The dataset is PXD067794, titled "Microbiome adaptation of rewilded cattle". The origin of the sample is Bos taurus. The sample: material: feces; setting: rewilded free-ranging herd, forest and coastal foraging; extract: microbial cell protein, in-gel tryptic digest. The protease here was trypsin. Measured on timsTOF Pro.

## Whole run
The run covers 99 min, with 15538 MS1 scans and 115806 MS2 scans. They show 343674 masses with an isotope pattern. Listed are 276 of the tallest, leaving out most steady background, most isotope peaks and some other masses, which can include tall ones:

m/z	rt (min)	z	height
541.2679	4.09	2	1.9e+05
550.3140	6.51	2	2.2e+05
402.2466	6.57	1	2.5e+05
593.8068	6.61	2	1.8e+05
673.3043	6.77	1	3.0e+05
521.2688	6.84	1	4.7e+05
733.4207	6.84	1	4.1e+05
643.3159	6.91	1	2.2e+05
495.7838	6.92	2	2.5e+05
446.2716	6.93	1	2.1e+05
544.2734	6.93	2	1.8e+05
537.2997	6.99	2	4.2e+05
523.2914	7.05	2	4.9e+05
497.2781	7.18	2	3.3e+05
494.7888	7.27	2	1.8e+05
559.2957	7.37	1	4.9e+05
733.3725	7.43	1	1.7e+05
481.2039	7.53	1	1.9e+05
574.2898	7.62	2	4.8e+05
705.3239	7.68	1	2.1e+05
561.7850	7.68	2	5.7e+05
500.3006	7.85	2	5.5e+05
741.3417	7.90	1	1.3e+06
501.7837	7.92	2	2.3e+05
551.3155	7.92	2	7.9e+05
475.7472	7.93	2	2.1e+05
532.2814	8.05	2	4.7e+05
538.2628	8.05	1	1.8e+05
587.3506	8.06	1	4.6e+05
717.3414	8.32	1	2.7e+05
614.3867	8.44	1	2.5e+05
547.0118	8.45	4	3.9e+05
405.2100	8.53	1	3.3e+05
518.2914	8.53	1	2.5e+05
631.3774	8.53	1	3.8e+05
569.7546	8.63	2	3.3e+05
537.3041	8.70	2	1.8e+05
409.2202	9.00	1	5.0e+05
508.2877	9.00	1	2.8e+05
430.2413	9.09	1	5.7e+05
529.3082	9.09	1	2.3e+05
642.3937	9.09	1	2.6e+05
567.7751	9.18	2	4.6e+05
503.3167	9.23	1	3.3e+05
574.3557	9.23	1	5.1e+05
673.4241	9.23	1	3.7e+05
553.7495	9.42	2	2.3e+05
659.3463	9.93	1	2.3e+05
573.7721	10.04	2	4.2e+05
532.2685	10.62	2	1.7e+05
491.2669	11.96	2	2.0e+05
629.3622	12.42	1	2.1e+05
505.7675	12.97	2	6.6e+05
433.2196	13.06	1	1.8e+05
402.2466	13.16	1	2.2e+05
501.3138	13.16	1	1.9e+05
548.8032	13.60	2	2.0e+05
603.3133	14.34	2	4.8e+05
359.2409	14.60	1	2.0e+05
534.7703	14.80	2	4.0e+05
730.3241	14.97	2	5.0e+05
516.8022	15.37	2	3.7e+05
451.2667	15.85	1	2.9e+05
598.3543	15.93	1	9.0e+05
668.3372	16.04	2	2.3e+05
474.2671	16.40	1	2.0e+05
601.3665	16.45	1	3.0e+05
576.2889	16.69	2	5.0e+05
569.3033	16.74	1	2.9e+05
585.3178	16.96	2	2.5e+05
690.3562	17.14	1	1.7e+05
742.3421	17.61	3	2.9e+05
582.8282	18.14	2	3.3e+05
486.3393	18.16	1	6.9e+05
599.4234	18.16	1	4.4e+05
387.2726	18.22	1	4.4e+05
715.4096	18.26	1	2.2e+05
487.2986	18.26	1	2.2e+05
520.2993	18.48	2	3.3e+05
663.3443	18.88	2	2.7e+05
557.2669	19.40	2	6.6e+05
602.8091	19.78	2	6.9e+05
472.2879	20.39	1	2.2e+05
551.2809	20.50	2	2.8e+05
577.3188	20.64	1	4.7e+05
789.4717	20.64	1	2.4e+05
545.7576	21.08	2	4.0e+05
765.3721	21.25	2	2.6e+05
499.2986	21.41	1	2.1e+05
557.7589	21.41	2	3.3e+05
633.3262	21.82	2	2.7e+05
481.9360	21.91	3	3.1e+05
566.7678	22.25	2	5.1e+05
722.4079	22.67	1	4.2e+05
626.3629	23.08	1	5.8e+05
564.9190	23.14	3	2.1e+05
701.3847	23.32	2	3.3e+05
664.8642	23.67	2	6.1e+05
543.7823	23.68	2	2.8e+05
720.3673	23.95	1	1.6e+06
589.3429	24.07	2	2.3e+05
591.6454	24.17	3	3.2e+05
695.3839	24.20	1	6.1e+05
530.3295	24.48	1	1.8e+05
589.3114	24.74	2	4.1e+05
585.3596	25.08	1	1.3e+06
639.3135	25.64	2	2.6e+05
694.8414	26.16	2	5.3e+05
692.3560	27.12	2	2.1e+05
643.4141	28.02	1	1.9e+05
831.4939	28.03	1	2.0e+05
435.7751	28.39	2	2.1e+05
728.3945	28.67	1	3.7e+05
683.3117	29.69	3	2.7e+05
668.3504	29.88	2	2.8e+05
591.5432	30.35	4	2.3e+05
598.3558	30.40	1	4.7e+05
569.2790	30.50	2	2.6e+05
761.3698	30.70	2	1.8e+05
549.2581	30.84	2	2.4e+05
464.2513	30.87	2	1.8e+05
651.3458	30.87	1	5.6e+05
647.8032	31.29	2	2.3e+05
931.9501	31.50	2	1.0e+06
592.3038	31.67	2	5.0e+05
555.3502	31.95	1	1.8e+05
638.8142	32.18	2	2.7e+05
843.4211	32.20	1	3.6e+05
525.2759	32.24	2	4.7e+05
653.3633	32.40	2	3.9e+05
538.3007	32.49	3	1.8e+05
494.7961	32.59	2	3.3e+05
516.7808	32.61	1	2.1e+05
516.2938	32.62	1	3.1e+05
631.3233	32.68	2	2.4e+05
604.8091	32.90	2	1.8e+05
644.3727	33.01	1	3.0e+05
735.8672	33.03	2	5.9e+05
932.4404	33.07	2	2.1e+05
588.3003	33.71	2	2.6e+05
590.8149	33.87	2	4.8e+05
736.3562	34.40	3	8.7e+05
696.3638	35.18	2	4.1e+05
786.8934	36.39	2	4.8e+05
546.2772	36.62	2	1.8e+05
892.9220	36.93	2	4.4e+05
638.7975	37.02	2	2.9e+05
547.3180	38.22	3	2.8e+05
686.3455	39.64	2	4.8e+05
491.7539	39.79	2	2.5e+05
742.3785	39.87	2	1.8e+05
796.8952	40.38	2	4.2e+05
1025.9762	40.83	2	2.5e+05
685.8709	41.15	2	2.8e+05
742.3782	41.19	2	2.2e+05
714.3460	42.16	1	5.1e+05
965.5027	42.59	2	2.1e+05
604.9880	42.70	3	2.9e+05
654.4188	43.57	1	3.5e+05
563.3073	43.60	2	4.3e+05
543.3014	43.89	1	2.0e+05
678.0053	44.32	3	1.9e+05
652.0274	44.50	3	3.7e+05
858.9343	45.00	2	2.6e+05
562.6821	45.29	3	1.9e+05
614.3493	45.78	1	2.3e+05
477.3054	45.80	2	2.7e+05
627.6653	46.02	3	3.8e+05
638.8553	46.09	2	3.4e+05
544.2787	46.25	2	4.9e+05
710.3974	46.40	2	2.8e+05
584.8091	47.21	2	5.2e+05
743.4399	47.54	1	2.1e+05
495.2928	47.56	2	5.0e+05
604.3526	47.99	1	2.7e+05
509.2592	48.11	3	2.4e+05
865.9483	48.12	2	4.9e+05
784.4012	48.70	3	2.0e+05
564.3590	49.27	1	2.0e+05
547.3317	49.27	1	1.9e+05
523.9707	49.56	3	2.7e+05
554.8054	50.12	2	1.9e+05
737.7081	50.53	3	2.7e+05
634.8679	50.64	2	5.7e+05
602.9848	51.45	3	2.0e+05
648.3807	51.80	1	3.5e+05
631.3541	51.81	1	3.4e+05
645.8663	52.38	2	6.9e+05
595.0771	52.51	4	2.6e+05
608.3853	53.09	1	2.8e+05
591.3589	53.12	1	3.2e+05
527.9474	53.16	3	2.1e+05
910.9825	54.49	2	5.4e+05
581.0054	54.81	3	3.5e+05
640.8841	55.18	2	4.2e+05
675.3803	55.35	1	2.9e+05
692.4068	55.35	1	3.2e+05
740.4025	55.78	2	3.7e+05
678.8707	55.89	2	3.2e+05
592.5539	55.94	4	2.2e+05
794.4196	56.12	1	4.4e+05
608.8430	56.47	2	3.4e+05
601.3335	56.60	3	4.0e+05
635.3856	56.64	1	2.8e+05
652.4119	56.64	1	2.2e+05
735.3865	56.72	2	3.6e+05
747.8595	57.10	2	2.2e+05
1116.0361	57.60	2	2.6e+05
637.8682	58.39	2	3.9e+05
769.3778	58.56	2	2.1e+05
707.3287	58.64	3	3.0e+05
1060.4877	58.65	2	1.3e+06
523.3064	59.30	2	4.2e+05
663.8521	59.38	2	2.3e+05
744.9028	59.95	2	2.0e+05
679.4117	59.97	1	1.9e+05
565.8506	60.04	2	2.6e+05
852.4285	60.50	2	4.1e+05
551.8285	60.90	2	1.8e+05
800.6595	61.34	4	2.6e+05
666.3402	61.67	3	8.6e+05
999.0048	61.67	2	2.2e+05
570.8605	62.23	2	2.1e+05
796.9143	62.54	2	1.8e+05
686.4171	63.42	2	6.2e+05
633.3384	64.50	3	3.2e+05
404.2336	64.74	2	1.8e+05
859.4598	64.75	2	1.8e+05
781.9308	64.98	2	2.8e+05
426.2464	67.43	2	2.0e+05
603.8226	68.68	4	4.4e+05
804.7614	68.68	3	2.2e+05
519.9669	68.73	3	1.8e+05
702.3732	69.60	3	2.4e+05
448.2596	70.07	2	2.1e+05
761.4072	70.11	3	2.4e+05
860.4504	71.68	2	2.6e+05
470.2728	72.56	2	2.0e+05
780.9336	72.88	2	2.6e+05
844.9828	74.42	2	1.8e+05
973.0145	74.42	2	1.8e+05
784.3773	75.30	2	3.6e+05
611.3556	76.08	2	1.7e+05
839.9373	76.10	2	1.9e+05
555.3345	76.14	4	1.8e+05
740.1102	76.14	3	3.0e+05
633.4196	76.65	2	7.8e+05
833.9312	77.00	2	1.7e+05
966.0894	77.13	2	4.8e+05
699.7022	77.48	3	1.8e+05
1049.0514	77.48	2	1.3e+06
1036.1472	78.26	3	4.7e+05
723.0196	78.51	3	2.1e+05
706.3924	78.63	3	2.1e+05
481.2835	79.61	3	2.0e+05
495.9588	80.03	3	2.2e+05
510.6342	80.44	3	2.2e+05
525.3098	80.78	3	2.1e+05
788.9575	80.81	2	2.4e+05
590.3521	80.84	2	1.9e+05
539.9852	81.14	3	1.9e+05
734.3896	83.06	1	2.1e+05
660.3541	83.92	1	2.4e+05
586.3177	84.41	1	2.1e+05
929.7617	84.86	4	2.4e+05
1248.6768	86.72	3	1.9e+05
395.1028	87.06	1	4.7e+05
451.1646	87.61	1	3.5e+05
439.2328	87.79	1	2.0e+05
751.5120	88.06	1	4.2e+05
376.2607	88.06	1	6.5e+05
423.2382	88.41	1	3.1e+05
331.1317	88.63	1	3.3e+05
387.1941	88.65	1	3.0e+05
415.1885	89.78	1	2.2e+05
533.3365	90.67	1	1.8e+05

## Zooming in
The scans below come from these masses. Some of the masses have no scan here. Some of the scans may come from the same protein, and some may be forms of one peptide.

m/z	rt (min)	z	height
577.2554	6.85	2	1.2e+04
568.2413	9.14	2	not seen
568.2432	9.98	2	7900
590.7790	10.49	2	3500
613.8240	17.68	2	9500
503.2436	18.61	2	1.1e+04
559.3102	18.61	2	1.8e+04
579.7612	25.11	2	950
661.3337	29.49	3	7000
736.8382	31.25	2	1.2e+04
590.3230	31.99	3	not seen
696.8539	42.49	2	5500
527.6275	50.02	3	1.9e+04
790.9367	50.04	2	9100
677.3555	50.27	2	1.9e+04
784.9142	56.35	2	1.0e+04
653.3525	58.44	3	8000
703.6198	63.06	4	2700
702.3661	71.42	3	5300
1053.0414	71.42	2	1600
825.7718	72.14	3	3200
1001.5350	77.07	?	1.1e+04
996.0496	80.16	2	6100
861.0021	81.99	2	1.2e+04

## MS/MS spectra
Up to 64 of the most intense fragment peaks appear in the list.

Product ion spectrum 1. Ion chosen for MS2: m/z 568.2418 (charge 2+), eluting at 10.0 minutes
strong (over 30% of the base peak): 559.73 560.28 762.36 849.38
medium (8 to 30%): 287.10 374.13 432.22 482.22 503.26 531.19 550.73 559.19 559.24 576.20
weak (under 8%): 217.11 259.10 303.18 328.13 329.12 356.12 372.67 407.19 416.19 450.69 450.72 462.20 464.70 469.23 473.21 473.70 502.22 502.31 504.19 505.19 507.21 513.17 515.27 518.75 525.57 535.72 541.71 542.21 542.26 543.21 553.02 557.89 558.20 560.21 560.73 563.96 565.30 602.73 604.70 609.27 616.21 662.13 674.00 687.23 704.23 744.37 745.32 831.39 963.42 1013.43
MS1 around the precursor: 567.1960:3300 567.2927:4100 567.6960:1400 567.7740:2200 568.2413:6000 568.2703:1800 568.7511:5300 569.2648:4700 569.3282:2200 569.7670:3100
Best candidate: DGNSW[Oxidation]GAEQR
Confidence: 0.90
Other contenders: none
Source protein: Galectin (LGALS2, A0A3Q1MK76)
Interpreted peaks: 259.10 (a3), 287.10 (b3), 303.18 (y2), 356.12 (b4-H2O), 372.67 (y6-H2O++), 374.13 (b4), 416.19 (y7-H2O++), 432.22 (y3), 473.21 (y8-H2O++), 473.70 (y8-NH3++), 482.22 (y8++), 502.22 (y9-NH3++), 503.26 (y4), 558.20 (b5-H2O), 559.19 (b5-NH3), 559.24 (p-H2O++), 559.73 (p-NH3++), 560.28 (y5), 576.20 (b5), 616.21 (b6-NH3), 687.23 (b7-NH3), 745.32 (y6-NH3), 762.36 (y6), 831.39 (y7-H2O), 849.38 (y7), 963.42 (y8)

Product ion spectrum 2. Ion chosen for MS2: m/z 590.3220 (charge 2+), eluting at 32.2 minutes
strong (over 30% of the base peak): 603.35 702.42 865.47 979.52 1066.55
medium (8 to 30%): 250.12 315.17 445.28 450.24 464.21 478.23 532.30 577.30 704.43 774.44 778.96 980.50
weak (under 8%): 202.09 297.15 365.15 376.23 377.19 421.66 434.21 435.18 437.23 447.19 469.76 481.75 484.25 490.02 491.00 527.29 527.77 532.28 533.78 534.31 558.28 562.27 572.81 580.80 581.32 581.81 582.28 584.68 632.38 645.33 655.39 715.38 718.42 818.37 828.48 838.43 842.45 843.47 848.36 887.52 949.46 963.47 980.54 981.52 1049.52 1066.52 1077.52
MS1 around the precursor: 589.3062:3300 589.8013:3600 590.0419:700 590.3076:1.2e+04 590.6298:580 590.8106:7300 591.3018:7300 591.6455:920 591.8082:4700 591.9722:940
Best candidate: ISNYVASLANK
Confidence: 0.99
Other contenders: none
Source protein: Transcobalamin 1 (TCN1, E1BCU6)
Interpreted peaks: 297.15 (b3-H2O), 315.17 (b3), 365.15 (SNY internal), 445.28 (y4), 450.24 (a4), 464.21 (SNYV internal), 478.23 (b4), 481.75 (y9-NH3++), 532.30 (y5), 533.78 (y10++), 577.30 (b5), 581.32 (p-H2O++), 581.81 (p-NH3++), 603.35 (y6), 702.42 (y7), 865.47 (y8), 979.52 (y9), 1049.52 (y10-NH3), 1066.55 (y10)

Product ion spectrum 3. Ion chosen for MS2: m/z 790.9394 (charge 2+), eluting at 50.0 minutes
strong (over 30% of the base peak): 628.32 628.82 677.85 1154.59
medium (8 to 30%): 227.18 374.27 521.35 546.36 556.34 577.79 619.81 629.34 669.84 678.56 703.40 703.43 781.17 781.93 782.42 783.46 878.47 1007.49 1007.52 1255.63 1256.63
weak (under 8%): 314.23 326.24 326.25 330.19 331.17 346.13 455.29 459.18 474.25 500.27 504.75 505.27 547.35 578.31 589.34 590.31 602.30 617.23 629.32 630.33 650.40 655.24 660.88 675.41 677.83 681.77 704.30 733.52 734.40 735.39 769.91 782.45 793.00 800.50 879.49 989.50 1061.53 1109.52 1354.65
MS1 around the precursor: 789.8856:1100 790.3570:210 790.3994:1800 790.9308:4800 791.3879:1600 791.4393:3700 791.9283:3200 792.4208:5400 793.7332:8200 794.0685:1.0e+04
Best candidate: LIVTFENNEFKVK
Confidence: 0.99
Other contenders: none
Source protein: Galectin (LGALS2, A0A3Q1MK76)
Interpreted peaks: 326.24 (b3), 374.27 (y3), 521.35 (y4), 556.34 (b5-H2O), 577.79 (y9++), 619.81 (y10-NH3++), 628.32 (y10++), 650.40 (y5), 675.41 (a6), 677.85 (y11++), 703.40 (b6), 734.40 (y12++), 781.93 (p-H2O++), 782.42 (p-NH3++), 878.47 (y7), 989.50 (y8-H2O), 1007.52 (y8), 1154.59 (y9), 1255.63 (y10), 1256.63 (y10 isotope)

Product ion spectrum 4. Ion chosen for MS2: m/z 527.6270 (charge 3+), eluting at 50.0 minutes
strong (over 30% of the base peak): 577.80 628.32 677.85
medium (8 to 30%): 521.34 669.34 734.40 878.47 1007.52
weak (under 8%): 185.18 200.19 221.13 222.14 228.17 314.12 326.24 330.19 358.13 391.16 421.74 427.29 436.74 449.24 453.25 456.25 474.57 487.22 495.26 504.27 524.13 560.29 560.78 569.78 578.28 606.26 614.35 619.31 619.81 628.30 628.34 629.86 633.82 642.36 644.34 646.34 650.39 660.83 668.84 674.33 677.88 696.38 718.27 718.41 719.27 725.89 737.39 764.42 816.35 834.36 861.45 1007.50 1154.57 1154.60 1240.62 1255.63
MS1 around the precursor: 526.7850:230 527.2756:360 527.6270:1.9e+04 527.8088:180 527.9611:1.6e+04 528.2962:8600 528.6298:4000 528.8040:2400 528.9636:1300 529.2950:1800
Same neutral mass as scan 3, at another charge and at about the same time. Recurring here: that scan's y7, y8, y9, y9++, y10, y10++, y11++ and y12++.
Best candidate: LIVTFENNEFKVK
Confidence: 0.99
Other contenders: none
Source protein: Galectin (LGALS2, A0A3Q1MK76)
Interpreted peaks: 326.24 (b3), 358.13 (ENN internal), 391.16 (FEN internal), 427.29 (b4), 495.26 (y8-H2O++), 504.27 (y8++), 521.34 (y4), 577.80 (y9++), 619.31 (y10-H2O++), 619.81 (y10-NH3++), 628.32 (y10++), 650.39 (y5), 668.84 (y11-H2O++), 669.34 (y11-NH3++), 677.85 (y11++), 725.89 (y12-NH3++), 734.40 (y12++), 764.42 (y6), 861.45 (y7-NH3), 878.47 (y7), 1007.52 (y8), 1154.57 (y9), 1255.63 (y10)

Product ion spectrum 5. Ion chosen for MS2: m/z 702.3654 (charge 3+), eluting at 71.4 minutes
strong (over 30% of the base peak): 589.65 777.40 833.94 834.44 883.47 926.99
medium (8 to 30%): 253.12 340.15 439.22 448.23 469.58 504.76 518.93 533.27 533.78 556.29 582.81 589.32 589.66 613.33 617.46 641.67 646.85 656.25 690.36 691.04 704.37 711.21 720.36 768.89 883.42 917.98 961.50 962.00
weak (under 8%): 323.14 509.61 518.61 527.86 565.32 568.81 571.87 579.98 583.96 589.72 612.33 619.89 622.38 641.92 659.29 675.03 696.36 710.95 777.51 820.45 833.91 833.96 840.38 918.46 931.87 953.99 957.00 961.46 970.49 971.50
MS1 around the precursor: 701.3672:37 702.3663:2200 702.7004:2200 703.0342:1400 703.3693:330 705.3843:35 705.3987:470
Best candidate: LGHSHLSYLGVQNFLVSSF
Confidence: 0.99
Other contenders: none
Source protein: Galectin (LGALS2, A0A3Q1MK76)
Interpreted peaks: 253.12 (y2), 340.15 (y3), 439.22 (y4), 448.23 (b8++), 504.76 (b9++), 533.27 (b10++), 582.81 (b11++), 646.85 (b12++), 696.36 (p-H2O+++), 768.89 (b14-NH3++), 777.40 (b14++), 833.94 (b15++), 834.44 (b15++ isotope), 883.47 (b16++), 917.98 (b17-H2O++), 918.46 (b17-NH3++), 926.99 (b17++), 961.50 (b18-H2O++), 962.00 (b18-NH3++), 970.49 (b18++)

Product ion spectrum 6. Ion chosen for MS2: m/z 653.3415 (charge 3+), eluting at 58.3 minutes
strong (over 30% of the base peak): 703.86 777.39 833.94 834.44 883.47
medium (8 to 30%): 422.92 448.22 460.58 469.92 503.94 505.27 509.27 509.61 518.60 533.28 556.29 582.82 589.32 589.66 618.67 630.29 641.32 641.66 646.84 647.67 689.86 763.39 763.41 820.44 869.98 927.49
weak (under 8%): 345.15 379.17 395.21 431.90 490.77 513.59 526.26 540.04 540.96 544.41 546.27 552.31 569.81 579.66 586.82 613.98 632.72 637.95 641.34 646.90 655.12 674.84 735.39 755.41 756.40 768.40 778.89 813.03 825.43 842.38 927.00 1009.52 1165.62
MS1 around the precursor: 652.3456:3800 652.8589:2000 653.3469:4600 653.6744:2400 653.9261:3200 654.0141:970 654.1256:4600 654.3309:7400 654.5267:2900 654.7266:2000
Against scan 5, this peptide measures about 147.07 Da lighter. Recurring here: that scan's b8++, b10++, b11++, b12++, b14++, b15++ and b16++.
Best candidate: LGHSHLSYLGVQNFLVSS
Confidence: 0.99
Other contenders: none
Source protein: Galectin (LGALS2, A0A3Q1MK76)
Interpreted peaks: 448.22 (b8++), 533.28 (b10++), 552.31 (y5), 582.82 (b11++), 646.84 (b12++), 647.67 (p-NH3+++), 703.86 (b13++), 768.40 (b14-H2O++), 777.39 (b14++), 825.43 (b15-NH3++), 833.94 (b15++), 834.44 (b15++ isotope), 883.47 (b16++)

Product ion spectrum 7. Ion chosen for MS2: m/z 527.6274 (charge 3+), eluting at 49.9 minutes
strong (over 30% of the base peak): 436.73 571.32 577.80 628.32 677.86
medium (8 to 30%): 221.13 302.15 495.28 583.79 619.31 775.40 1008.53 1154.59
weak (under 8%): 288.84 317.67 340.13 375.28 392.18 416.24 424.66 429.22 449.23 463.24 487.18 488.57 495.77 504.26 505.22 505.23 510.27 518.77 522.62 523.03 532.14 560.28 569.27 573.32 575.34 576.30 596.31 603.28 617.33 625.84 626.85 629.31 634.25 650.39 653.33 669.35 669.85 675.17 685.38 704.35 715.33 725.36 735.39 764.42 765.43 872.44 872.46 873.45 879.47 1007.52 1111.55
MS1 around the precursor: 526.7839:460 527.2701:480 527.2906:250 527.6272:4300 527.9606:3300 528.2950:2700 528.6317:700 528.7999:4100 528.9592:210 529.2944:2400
The same precursor as scan 4 and at about the same time. Shared peaks include scan 4's y5, y6, y8, y8++, y9, y9++, y10++ and y11++.
Best candidate: LIVTFENNEFKVK
Confidence: 0.99
Other contenders: none
Source protein: Galectin (LGALS2, A0A3Q1MK76)
Interpreted peaks: 504.26 (y8++), 577.80 (y9++), 619.31 (y10-H2O++), 628.32 (y10++), 650.39 (y5), 669.35 (y11-NH3++), 677.86 (y11++), 764.42 (y6), 1007.52 (y8), 1154.59 (y9)

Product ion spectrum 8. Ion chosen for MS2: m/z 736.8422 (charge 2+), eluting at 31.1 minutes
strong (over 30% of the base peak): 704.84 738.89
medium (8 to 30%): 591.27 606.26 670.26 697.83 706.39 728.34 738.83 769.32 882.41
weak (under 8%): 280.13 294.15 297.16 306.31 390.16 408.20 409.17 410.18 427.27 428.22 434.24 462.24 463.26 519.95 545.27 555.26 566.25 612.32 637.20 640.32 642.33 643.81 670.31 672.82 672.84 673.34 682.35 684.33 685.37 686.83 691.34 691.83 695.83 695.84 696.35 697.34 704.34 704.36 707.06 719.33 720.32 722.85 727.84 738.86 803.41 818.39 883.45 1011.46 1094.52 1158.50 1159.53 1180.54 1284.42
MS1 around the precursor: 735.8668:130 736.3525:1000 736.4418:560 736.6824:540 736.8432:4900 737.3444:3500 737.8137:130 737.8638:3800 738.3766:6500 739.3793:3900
Best candidate: [Acetyl]-SGKFEIVNM[Oxidation]DM[Oxidation]K
Confidence: 0.99
Other contenders: none
Source protein: Galectin (LGALS2, A0A3Q1MK76)
Interpreted peaks: 294.15 (y2), 297.16 (b3-H2O), 409.17 (y3), 434.24 (a4), 462.24 (b4), 591.27 (b5), 606.26 (y5-CH4SO), 643.81 (y10++), 670.26 (y5), 704.36 (b6), 704.84 (p-CH4SO++), 727.84 (p-H2O++), 728.34 (p-NH3++), 769.32 (y6), 882.41 (y7), 1011.46 (y8), 1094.52 (y9-CH4SO), 1158.50 (y9)

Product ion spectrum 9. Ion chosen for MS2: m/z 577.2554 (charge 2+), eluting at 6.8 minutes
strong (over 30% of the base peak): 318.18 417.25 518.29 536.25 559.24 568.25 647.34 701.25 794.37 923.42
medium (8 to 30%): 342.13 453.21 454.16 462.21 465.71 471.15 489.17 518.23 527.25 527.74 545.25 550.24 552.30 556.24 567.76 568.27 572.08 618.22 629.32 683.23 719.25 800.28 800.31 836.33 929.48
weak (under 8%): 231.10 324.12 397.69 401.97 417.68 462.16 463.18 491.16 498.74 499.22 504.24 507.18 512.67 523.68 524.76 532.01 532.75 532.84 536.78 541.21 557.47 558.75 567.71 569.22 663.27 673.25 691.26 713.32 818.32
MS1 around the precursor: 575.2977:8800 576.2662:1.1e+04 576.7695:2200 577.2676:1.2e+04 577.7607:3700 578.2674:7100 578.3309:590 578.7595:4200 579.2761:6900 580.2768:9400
Best candidate: ETEM[Oxidation]ETVGNK
Confidence: 0.99
Other contenders: none
Source protein: Gastrotropin (FABP6, Q3T0Z2)
Interpreted peaks: 318.18 (y3), 342.13 (b3-H2O), 397.69 (y7++), 417.25 (y4), 453.21 (y8-H2O++), 462.21 (y8++), 489.17 (b4-H2O), 507.18 (b4), 518.29 (y5), 568.25 (p-H2O++), 618.22 (b5-H2O), 629.32 (y6-H2O), 647.34 (y6), 719.25 (b6-H2O), 794.37 (y7), 818.32 (b7-H2O), 836.33 (b7), 923.42 (y8)

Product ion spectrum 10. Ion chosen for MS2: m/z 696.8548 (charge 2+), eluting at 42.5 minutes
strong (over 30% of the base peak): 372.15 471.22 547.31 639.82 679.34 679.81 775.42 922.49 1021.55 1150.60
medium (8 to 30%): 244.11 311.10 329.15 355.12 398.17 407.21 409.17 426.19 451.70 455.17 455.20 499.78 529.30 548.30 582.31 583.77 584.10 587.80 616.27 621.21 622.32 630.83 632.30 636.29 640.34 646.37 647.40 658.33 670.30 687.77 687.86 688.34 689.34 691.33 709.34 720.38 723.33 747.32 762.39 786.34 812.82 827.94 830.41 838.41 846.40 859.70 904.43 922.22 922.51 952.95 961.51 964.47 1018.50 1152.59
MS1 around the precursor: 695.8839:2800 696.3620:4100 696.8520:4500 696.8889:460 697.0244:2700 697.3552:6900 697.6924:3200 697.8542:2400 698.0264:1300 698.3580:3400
Best candidate: NQEVFEVGTELK
Confidence: 0.99
Other contenders: none
Source protein: Sushi domain-containing protein (LOC506707, A0A3Q1LKF5)
Interpreted peaks: 355.12 (b3-NH3), 372.15 (b3), 471.22 (b4), 529.30 (y5-H2O), 547.31 (y5), 630.83 (y11-H2O++), 639.82 (y11++), 646.37 (y6), 688.34 (p-NH3++), 747.32 (b6), 775.42 (y7), 846.40 (b7), 922.49 (y8), 1021.55 (y9), 1150.60 (y10)

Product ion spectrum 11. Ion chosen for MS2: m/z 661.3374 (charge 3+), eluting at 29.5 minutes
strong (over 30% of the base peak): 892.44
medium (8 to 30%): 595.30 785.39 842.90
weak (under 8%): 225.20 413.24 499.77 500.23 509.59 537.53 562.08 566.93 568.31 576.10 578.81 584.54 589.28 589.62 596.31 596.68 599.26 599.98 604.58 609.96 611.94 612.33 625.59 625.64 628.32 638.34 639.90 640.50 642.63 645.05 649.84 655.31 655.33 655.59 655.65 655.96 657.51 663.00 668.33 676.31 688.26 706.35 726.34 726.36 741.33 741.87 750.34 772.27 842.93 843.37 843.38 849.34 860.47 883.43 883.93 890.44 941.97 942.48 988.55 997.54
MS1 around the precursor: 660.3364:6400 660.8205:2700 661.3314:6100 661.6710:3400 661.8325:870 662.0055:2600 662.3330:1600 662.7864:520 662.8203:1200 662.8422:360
Best candidate: VVVDSANYHHTVEIVDGK
Confidence: 0.99
Other contenders: none
Source protein: Gastrotropin (FABP6, Q3T0Z2)
Interpreted peaks: 413.24 (b4), 595.30 (y16+++), 628.32 (y17+++), 655.33 (p-H2O+++), 655.65 (p-NH3+++), 668.33 (b7-NH3), 706.35 (y12++), 726.34 (b13++), 741.87 (y13++), 785.39 (y14++), 842.90 (y15++), 860.47 (y8), 883.43 (y16-H2O++), 883.93 (y16-NH3++), 892.44 (y16++), 941.97 (y17++), 942.48 (y17++ isotope), 997.54 (y9)

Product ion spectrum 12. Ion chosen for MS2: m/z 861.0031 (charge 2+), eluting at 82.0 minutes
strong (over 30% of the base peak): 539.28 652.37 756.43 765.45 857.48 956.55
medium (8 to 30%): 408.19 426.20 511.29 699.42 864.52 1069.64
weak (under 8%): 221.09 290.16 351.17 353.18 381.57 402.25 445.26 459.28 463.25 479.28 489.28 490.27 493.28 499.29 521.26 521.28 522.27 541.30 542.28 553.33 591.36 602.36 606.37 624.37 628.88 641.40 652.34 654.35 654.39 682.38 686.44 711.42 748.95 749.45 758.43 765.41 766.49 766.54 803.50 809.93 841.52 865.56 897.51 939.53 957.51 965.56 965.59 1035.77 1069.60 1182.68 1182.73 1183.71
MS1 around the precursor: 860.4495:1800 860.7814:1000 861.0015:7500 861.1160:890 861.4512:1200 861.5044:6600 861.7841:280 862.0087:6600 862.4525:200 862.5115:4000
Best candidate: [Gln->pyro-Glu]-QLGSGLLLVTGPLSLNR
Confidence: 0.99
Other contenders: none
Source protein: Large ribosomal subunit protein eL6 (RPL6, Q58DQ3)
Interpreted peaks: 351.17 (b4-H2O), 402.25 (y3), 408.19 (b5-H2O), 426.20 (b5), 489.28 (y4), 511.29 (a6), 521.28 (b6-H2O), 539.28 (b6), 602.36 (y5), 624.37 (a7), 652.37 (b7), 682.38 (y6-NH3), 699.42 (y6), 711.42 (y14-H2O++), 748.95 (y15++), 749.45 (y15++ isotope), 756.43 (y7), 765.45 (b8), 857.48 (y8), 864.52 (b9), 939.53 (y9-NH3), 956.55 (y9), 965.56 (b10), 1069.64 (y10), 1182.73 (y11)

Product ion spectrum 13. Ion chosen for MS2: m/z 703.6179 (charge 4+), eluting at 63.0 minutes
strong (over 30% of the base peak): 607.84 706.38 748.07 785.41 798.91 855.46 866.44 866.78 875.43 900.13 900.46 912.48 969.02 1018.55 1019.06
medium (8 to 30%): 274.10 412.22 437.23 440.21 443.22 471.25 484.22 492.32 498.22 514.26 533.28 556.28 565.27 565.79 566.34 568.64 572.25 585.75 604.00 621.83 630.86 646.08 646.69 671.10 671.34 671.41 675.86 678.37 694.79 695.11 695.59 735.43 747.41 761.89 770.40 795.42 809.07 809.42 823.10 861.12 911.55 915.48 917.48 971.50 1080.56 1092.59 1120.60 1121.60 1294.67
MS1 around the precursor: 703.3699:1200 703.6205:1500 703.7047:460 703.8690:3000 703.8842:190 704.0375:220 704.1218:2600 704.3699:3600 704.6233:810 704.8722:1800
Best candidate: ITDGANGFVINLGQGTDKLNLHFNPR
Confidence: 0.99
Other contenders: none
Source protein: Galectin (LGALS2, A0A3Q1MK76)
Interpreted peaks: 274.10 (TDG internal), 440.21 (b5-H2O), 471.25 (y12+++), 533.28 (y4), 706.38 (y12++), 747.41 (y20+++), 761.89 (y13-NH3++), 770.40 (y13++), 785.41 (y21+++), 798.91 (y14++), 809.42 (b23+++), 855.46 (y15++), 866.44 (y24+++), 866.78 (y24+++ isotope), 875.43 (b9), 900.13 (y25+++), 900.46 (y25+++ isotope), 912.48 (y16++), 969.02 (y17++), 971.50 (b10-NH3), 1018.55 (y18++), 1120.60 (y20++)

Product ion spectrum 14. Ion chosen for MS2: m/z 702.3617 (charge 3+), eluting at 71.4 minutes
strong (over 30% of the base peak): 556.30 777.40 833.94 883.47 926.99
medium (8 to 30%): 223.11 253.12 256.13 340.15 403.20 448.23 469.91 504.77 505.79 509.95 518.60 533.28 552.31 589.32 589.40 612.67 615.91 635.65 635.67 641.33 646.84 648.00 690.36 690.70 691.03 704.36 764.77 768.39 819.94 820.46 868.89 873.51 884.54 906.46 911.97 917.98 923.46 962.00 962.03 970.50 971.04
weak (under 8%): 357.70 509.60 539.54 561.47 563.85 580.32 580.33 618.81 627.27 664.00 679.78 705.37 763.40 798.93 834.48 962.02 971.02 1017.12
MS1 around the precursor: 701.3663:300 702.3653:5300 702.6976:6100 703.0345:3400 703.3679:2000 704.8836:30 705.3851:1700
Same precursor as scan 5 and at about the same time. Shared peaks include that scan's b12++, b14++, b15++, b16++, b17++, b18++, y2 and y3.
Best candidate: LGHSHLSYLGVQNFLVSSF
Confidence: 0.99
Other contenders: none
Source protein: Galectin (LGALS2, A0A3Q1MK76)
Interpreted peaks: 253.12 (y2), 340.15 (y3), 448.23 (b8++), 504.77 (b9++), 533.28 (b10++), 646.84 (b12++), 768.39 (b14-H2O++), 777.40 (b14++), 833.94 (b15++), 883.47 (b16++), 917.98 (b17-H2O++), 923.46 (y8-H2O), 926.99 (b17++), 962.00 (b18-NH3++), 970.50 (b18++)

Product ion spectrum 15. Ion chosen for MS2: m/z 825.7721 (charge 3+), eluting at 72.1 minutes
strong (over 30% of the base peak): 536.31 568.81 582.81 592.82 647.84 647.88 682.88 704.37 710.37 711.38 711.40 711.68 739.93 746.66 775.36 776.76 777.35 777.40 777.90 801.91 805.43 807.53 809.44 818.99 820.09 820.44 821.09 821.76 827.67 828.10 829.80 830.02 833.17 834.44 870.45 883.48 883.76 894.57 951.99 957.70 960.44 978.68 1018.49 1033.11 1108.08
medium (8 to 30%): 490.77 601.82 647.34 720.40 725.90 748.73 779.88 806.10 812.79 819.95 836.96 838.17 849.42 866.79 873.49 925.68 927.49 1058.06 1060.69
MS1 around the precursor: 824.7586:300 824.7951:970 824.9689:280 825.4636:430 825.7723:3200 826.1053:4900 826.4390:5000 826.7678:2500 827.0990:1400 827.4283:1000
Compared with scan 5, the neutral mass is about 370.22 Da heavier. Recurring here: scan 5's b11++, b14++ and b16++. Shifted by that mass: scan 5's y3 to 710.37 (y6 here), y4 to 809.44 (y7 here).
Best candidate: LGHSHLSYLGVQNFLVSSFKLE
Confidence: 0.90
Other contenders: none
Source protein: Galectin (LGALS2, A0A3Q1MK76)
Interpreted peaks: 536.31 (y4), 582.81 (b11++), 647.34 (y11-H2O++), 647.84 (y11-NH3++), 710.37 (y6), 725.90 (y13-NH3++), 777.40 (b14++), 777.90 (b14++ isotope), 809.44 (y7), 820.09 (p-NH3+++), 883.48 (b16++), 1108.08 (b20++)

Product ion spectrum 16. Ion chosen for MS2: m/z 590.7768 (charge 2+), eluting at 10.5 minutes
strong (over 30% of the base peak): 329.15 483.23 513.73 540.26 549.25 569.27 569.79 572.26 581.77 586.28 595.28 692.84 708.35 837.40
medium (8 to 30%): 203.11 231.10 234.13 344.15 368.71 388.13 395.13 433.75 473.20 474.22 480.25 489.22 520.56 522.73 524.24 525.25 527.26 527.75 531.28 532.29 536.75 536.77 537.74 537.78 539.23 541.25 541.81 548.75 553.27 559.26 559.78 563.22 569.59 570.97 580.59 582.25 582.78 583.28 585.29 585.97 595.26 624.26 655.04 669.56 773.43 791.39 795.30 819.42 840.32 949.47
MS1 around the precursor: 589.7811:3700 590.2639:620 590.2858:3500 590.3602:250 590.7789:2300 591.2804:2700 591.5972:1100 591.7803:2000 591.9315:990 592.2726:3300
Best candidate: unidentified

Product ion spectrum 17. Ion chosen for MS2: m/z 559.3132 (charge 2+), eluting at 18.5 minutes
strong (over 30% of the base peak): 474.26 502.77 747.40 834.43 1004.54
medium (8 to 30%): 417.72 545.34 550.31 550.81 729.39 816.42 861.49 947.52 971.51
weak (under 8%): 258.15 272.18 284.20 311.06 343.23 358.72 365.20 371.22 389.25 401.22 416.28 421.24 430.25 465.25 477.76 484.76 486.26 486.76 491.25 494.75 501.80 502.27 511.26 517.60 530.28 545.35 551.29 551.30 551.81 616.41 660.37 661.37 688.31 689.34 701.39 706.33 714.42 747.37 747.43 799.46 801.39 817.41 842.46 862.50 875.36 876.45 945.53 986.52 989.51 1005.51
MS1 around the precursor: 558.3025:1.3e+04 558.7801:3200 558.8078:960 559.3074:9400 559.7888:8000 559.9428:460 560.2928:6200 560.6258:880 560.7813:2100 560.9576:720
Best candidate: LGLSSDRIEK
Confidence: 0.99
Other contenders: none
Source protein: Gastrotropin (FABP6, Q3T0Z2)
Interpreted peaks: 258.15 (y2-H2O), 284.20 (b3), 343.23 (a4), 365.20 (b7++), 371.22 (b4), 389.25 (y3), 417.72 (y7++), 465.25 (y8-H2O++), 474.26 (y8++), 486.26 (b9++), 486.76 (b9++ isotope), 502.77 (y9++), 545.34 (y4), 550.31 (p-H2O++), 550.81 (p-H2O++ isotope), 660.37 (y5), 701.39 (a7), 729.39 (b7), 747.40 (y6), 816.42 (y7-H2O), 817.41 (y7-NH3), 834.43 (y7), 842.46 (b8), 947.52 (y8), 971.51 (b9), 986.52 (y9-H2O), 1004.54 (y9)

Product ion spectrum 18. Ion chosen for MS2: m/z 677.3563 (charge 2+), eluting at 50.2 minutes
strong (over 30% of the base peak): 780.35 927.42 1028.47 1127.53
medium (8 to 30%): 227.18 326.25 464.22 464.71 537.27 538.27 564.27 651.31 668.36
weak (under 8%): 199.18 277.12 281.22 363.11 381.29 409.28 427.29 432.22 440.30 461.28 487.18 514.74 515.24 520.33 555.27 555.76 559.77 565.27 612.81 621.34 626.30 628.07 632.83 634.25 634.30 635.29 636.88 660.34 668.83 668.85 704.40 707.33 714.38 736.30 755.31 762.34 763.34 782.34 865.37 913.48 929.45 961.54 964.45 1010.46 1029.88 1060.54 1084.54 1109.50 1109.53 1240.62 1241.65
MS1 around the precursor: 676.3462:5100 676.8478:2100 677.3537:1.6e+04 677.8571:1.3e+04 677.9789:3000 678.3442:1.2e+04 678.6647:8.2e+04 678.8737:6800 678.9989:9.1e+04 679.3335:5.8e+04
Compared with scan 4, the neutral mass is about 227.16 Da lighter. Recurring here: that scan's b4. Shifted by that mass, divided by the ion's charge: scan 4's y6 to 537.27 (y4 here), y7 to 651.31 (y5 here), y8 to 780.35 (y6 here), y9 to 927.42 (y7 here), y9++ to 464.22 (y7++ here).
Best candidate: LIVTFENNEFK
Confidence: 0.99
Other contenders: none
Source protein: Galectin (LGALS2, A0A3Q1MK76)
Interpreted peaks: 199.18 (a2), 227.18 (b2), 277.12 (FE internal), 409.28 (b4-H2O), 427.29 (b4), 461.28 (IVTF internal), 464.22 (y7++), 487.18 (ENNE internal), 514.74 (y8++), 537.27 (y4), 555.27 (y9-H2O++), 555.76 (y9-NH3++), 564.27 (y9++), 634.30 (y5-NH3), 651.31 (y5), 668.36 (p-H2O++), 668.83 (p-NH3++), 762.34 (y6-H2O), 763.34 (y6-NH3), 780.35 (y6), 913.48 (b8-H2O), 927.42 (y7), 1010.46 (y8-H2O), 1028.47 (y8), 1060.54 (b9), 1109.53 (y9-H2O), 1127.53 (y9), 1240.62 (y10)

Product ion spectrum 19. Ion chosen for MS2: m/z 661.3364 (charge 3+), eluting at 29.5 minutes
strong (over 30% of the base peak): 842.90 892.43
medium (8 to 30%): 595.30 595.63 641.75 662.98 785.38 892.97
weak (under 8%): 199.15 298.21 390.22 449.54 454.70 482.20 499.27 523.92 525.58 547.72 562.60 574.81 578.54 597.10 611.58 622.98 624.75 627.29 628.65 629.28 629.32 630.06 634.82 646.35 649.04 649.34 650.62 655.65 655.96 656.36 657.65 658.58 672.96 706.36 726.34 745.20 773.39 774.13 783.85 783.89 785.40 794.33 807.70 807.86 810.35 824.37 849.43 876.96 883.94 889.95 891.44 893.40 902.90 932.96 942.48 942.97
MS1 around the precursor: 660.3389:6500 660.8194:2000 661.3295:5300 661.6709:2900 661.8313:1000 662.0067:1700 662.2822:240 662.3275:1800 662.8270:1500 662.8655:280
The same precursor as scan 11 and at about the same time. Shared peaks include scan 11's b13++, y12++, y14++, y15++, y16++ and y16+++.
Best candidate: VVVDSANYHHTVEIVDGK
Confidence: 0.90
Other contenders: none
Source protein: Gastrotropin (FABP6, Q3T0Z2)
Interpreted peaks: 199.15 (b2), 298.21 (b3), 499.27 (y9++), 595.30 (y16+++), 595.63 (y16+++ isotope), 649.34 (y11++), 655.65 (p-NH3+++), 706.36 (y12++), 726.34 (b13++), 785.38 (y14++), 842.90 (y15++), 883.94 (y16-NH3++), 889.95 (b16++), 892.43 (y16++), 932.96 (y17-H2O++)

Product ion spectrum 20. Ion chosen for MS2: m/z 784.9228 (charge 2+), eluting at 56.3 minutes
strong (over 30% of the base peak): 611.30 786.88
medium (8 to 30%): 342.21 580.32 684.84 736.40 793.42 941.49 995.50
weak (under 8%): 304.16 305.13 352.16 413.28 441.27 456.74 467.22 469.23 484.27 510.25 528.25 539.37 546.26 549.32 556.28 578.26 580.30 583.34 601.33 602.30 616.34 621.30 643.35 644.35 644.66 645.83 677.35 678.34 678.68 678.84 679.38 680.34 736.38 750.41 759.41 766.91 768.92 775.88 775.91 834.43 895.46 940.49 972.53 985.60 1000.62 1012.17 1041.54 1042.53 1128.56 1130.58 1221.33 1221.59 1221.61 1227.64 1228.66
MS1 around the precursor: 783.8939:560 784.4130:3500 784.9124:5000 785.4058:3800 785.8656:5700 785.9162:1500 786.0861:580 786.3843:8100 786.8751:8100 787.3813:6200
Best candidate: LVEVSTFGGVIYER
Confidence: 0.99
Other contenders: none
Source protein: Gastrotropin (FABP6, Q3T0Z2)
Interpreted peaks: 304.16 (y2), 342.21 (b3), 413.28 (a4), 441.27 (b4), 467.22 (y3), 556.28 (y10-NH3++), 580.32 (y4), 678.84 (y12++), 679.38 (y5), 736.40 (y6), 775.91 (p-H2O++), 793.42 (y7), 940.49 (y8), 1041.54 (y9), 1128.56 (y10), 1227.64 (y11), 1228.66 (y11 isotope)

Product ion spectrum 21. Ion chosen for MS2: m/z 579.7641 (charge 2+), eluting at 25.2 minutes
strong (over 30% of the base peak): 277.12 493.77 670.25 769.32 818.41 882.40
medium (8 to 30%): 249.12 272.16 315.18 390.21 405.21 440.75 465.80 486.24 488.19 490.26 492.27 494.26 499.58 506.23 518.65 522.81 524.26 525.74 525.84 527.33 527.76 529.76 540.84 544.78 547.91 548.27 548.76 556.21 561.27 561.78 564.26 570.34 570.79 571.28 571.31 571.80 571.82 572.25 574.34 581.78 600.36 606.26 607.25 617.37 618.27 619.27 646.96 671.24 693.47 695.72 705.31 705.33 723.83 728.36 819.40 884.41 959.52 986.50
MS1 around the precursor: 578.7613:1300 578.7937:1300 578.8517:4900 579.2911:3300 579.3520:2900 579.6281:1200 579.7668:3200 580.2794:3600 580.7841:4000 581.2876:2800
Compared with scan 8, this peptide measures about 314.16 Da lighter. Shared peaks include scan 8's y5, y6 and y7. Shifted by that mass: scan 8's b5 to 277.12 (b2 here), b6 to 390.21 (b3 here).
Best candidate: FEIVNM[Oxidation]DM[Oxidation]K
Confidence: 0.99
Other contenders: none
Source protein: Galectin (LGALS2, A0A3Q1MK76)
Interpreted peaks: 249.12 (a2), 277.12 (b2), 390.21 (b3), 506.23 (y8++), 556.21 (y4), 606.26 (y5-CH4SO), 670.25 (y5), 769.32 (y6), 818.41 (y7-CH4SO), 882.40 (y7)

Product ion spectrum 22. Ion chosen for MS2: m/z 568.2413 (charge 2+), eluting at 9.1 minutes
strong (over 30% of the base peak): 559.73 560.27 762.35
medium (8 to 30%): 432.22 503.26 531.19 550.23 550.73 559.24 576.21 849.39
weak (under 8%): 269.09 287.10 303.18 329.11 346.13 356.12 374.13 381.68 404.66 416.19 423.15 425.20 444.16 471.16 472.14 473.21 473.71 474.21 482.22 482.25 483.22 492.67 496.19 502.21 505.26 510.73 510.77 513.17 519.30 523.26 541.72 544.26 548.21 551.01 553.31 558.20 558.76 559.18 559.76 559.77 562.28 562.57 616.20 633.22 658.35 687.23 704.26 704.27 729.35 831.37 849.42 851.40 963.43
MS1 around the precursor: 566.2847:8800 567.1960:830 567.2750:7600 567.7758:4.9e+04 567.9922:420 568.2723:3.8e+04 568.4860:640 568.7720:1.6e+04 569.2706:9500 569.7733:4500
Same precursor as scan 1. Recurring here: scan 1's y2, y3, y4, y5, y6, y7, y8 and y8++.
Best candidate: DGNSW[Oxidation]GAEQR
Confidence: 0.90
Other contenders: none
Source protein: Galectin (LGALS2, A0A3Q1MK76)
Interpreted peaks: 269.09 (b3-H2O), 287.10 (b3), 303.18 (y2), 346.13 (a4), 356.12 (b4-H2O), 374.13 (b4), 381.68 (y6++), 416.19 (y7-H2O++), 425.20 (y7++), 432.22 (y3), 473.21 (y8-H2O++), 473.71 (y8-NH3++), 482.22 (y8++), 502.21 (y9-NH3++), 503.26 (y4), 510.73 (y9++), 558.20 (b5-H2O), 559.18 (b5-NH3), 559.24 (p-H2O++), 559.73 (p-NH3++), 560.27 (y5), 576.21 (b5), 616.20 (b6-NH3), 633.22 (b6), 687.23 (b7-NH3), 704.26 (b7), 762.35 (y6), 831.37 (y7-H2O), 849.39 (y7), 963.43 (y8)

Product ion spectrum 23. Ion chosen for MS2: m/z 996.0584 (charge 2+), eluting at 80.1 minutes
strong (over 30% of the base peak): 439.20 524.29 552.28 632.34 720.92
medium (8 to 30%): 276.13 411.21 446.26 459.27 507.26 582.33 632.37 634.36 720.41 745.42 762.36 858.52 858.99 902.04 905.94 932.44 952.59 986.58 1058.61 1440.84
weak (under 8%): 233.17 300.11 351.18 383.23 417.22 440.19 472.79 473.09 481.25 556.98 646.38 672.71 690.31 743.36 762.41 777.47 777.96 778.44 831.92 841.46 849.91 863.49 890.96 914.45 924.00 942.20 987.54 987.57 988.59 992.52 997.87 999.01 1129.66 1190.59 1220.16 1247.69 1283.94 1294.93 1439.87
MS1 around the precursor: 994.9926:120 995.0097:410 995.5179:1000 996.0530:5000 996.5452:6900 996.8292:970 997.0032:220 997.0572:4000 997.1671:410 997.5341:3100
Best candidate: GAFYLPITAAQILPALM[Oxidation]GK
Confidence: 0.99
Other contenders: none
Source protein: Transcobalamin 1 (TCN1, E1BCU6)
Interpreted peaks: 276.13 (b3), 351.18 (y3), 383.23 (PITA internal), 411.21 (a4), 439.20 (b4), 524.29 (a5), 552.28 (b5), 632.34 (y6), 720.41 (y14++), 720.92 (y14++ isotope), 745.42 (y7), 762.41 (b7), 858.52 (y8), 986.58 (y9), 987.54 (p-NH3++)

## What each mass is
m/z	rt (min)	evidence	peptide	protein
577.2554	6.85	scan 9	ETEM[Oxidation]ETVGNK	FABP6
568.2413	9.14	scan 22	DGNSW[Oxidation]GAEQR	LGALS2
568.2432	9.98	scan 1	DGNSW[Oxidation]GAEQR	LGALS2
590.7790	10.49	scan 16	unlabelled	-
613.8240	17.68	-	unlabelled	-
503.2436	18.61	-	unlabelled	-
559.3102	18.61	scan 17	LGLSSDRIEK	FABP6
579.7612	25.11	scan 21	FEIVNM[Oxidation]DM[Oxidation]K	LGALS2
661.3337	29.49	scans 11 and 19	VVVDSANYHHTVEIVDGK	FABP6
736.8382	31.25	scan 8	[Acetyl]-SGKFEIVNM[Oxidation]DM[Oxidation]K	LGALS2
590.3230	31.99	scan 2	ISNYVASLANK	TCN1
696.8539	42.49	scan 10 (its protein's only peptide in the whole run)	NQEVFEVGTELK	Sushi domain-containing protein (A0A3Q1LKF5) (rests on one peptide)
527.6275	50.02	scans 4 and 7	LIVTFENNEFKVK	LGALS2
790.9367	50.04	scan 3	LIVTFENNEFKVK	LGALS2
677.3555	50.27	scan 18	LIVTFENNEFK	LGALS2
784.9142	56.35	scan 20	LVEVSTFGGVIYER	FABP6
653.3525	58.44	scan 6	LGHSHLSYLGVQNFLVSS	LGALS2
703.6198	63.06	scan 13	ITDGANGFVINLGQGTDKLNLHFNPR	LGALS2
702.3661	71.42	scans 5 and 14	LGHSHLSYLGVQNFLVSSF	LGALS2
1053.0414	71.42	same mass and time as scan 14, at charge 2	LGHSHLSYLGVQNFLVSSF	LGALS2
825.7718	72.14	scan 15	LGHSHLSYLGVQNFLVSSFKLE	LGALS2
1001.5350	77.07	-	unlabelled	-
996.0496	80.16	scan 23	GAFYLPITAAQILPALM[Oxidation]GK	TCN1
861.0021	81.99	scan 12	[Gln->pyro-Glu]-QLGSGLLLVTGPLSLNR	RPL6

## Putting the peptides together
- Scans 1, 3, 4, 5, 6, 7, 8, 13, 14, 15, 18, 21 and 22: 9 peptides of Galectin (LGALS2, A0A3Q1MK76). These scans cover residues 2-13, 24-49, 61-70, 84-96 and 109-130 of its 130 residues.
- Scans 2 and 23: 2 peptides of Transcobalamin 1 (TCN1, E1BCU6). These scans cover residues 214-224 and 274-292 of its 427 residues.
- Scans 9, 11, 17, 19 and 20: 4 peptides of Gastrotropin (FABP6, Q3T0Z2). These scans cover residues 22-31, 69-78 and 91-122 of its 128 residues.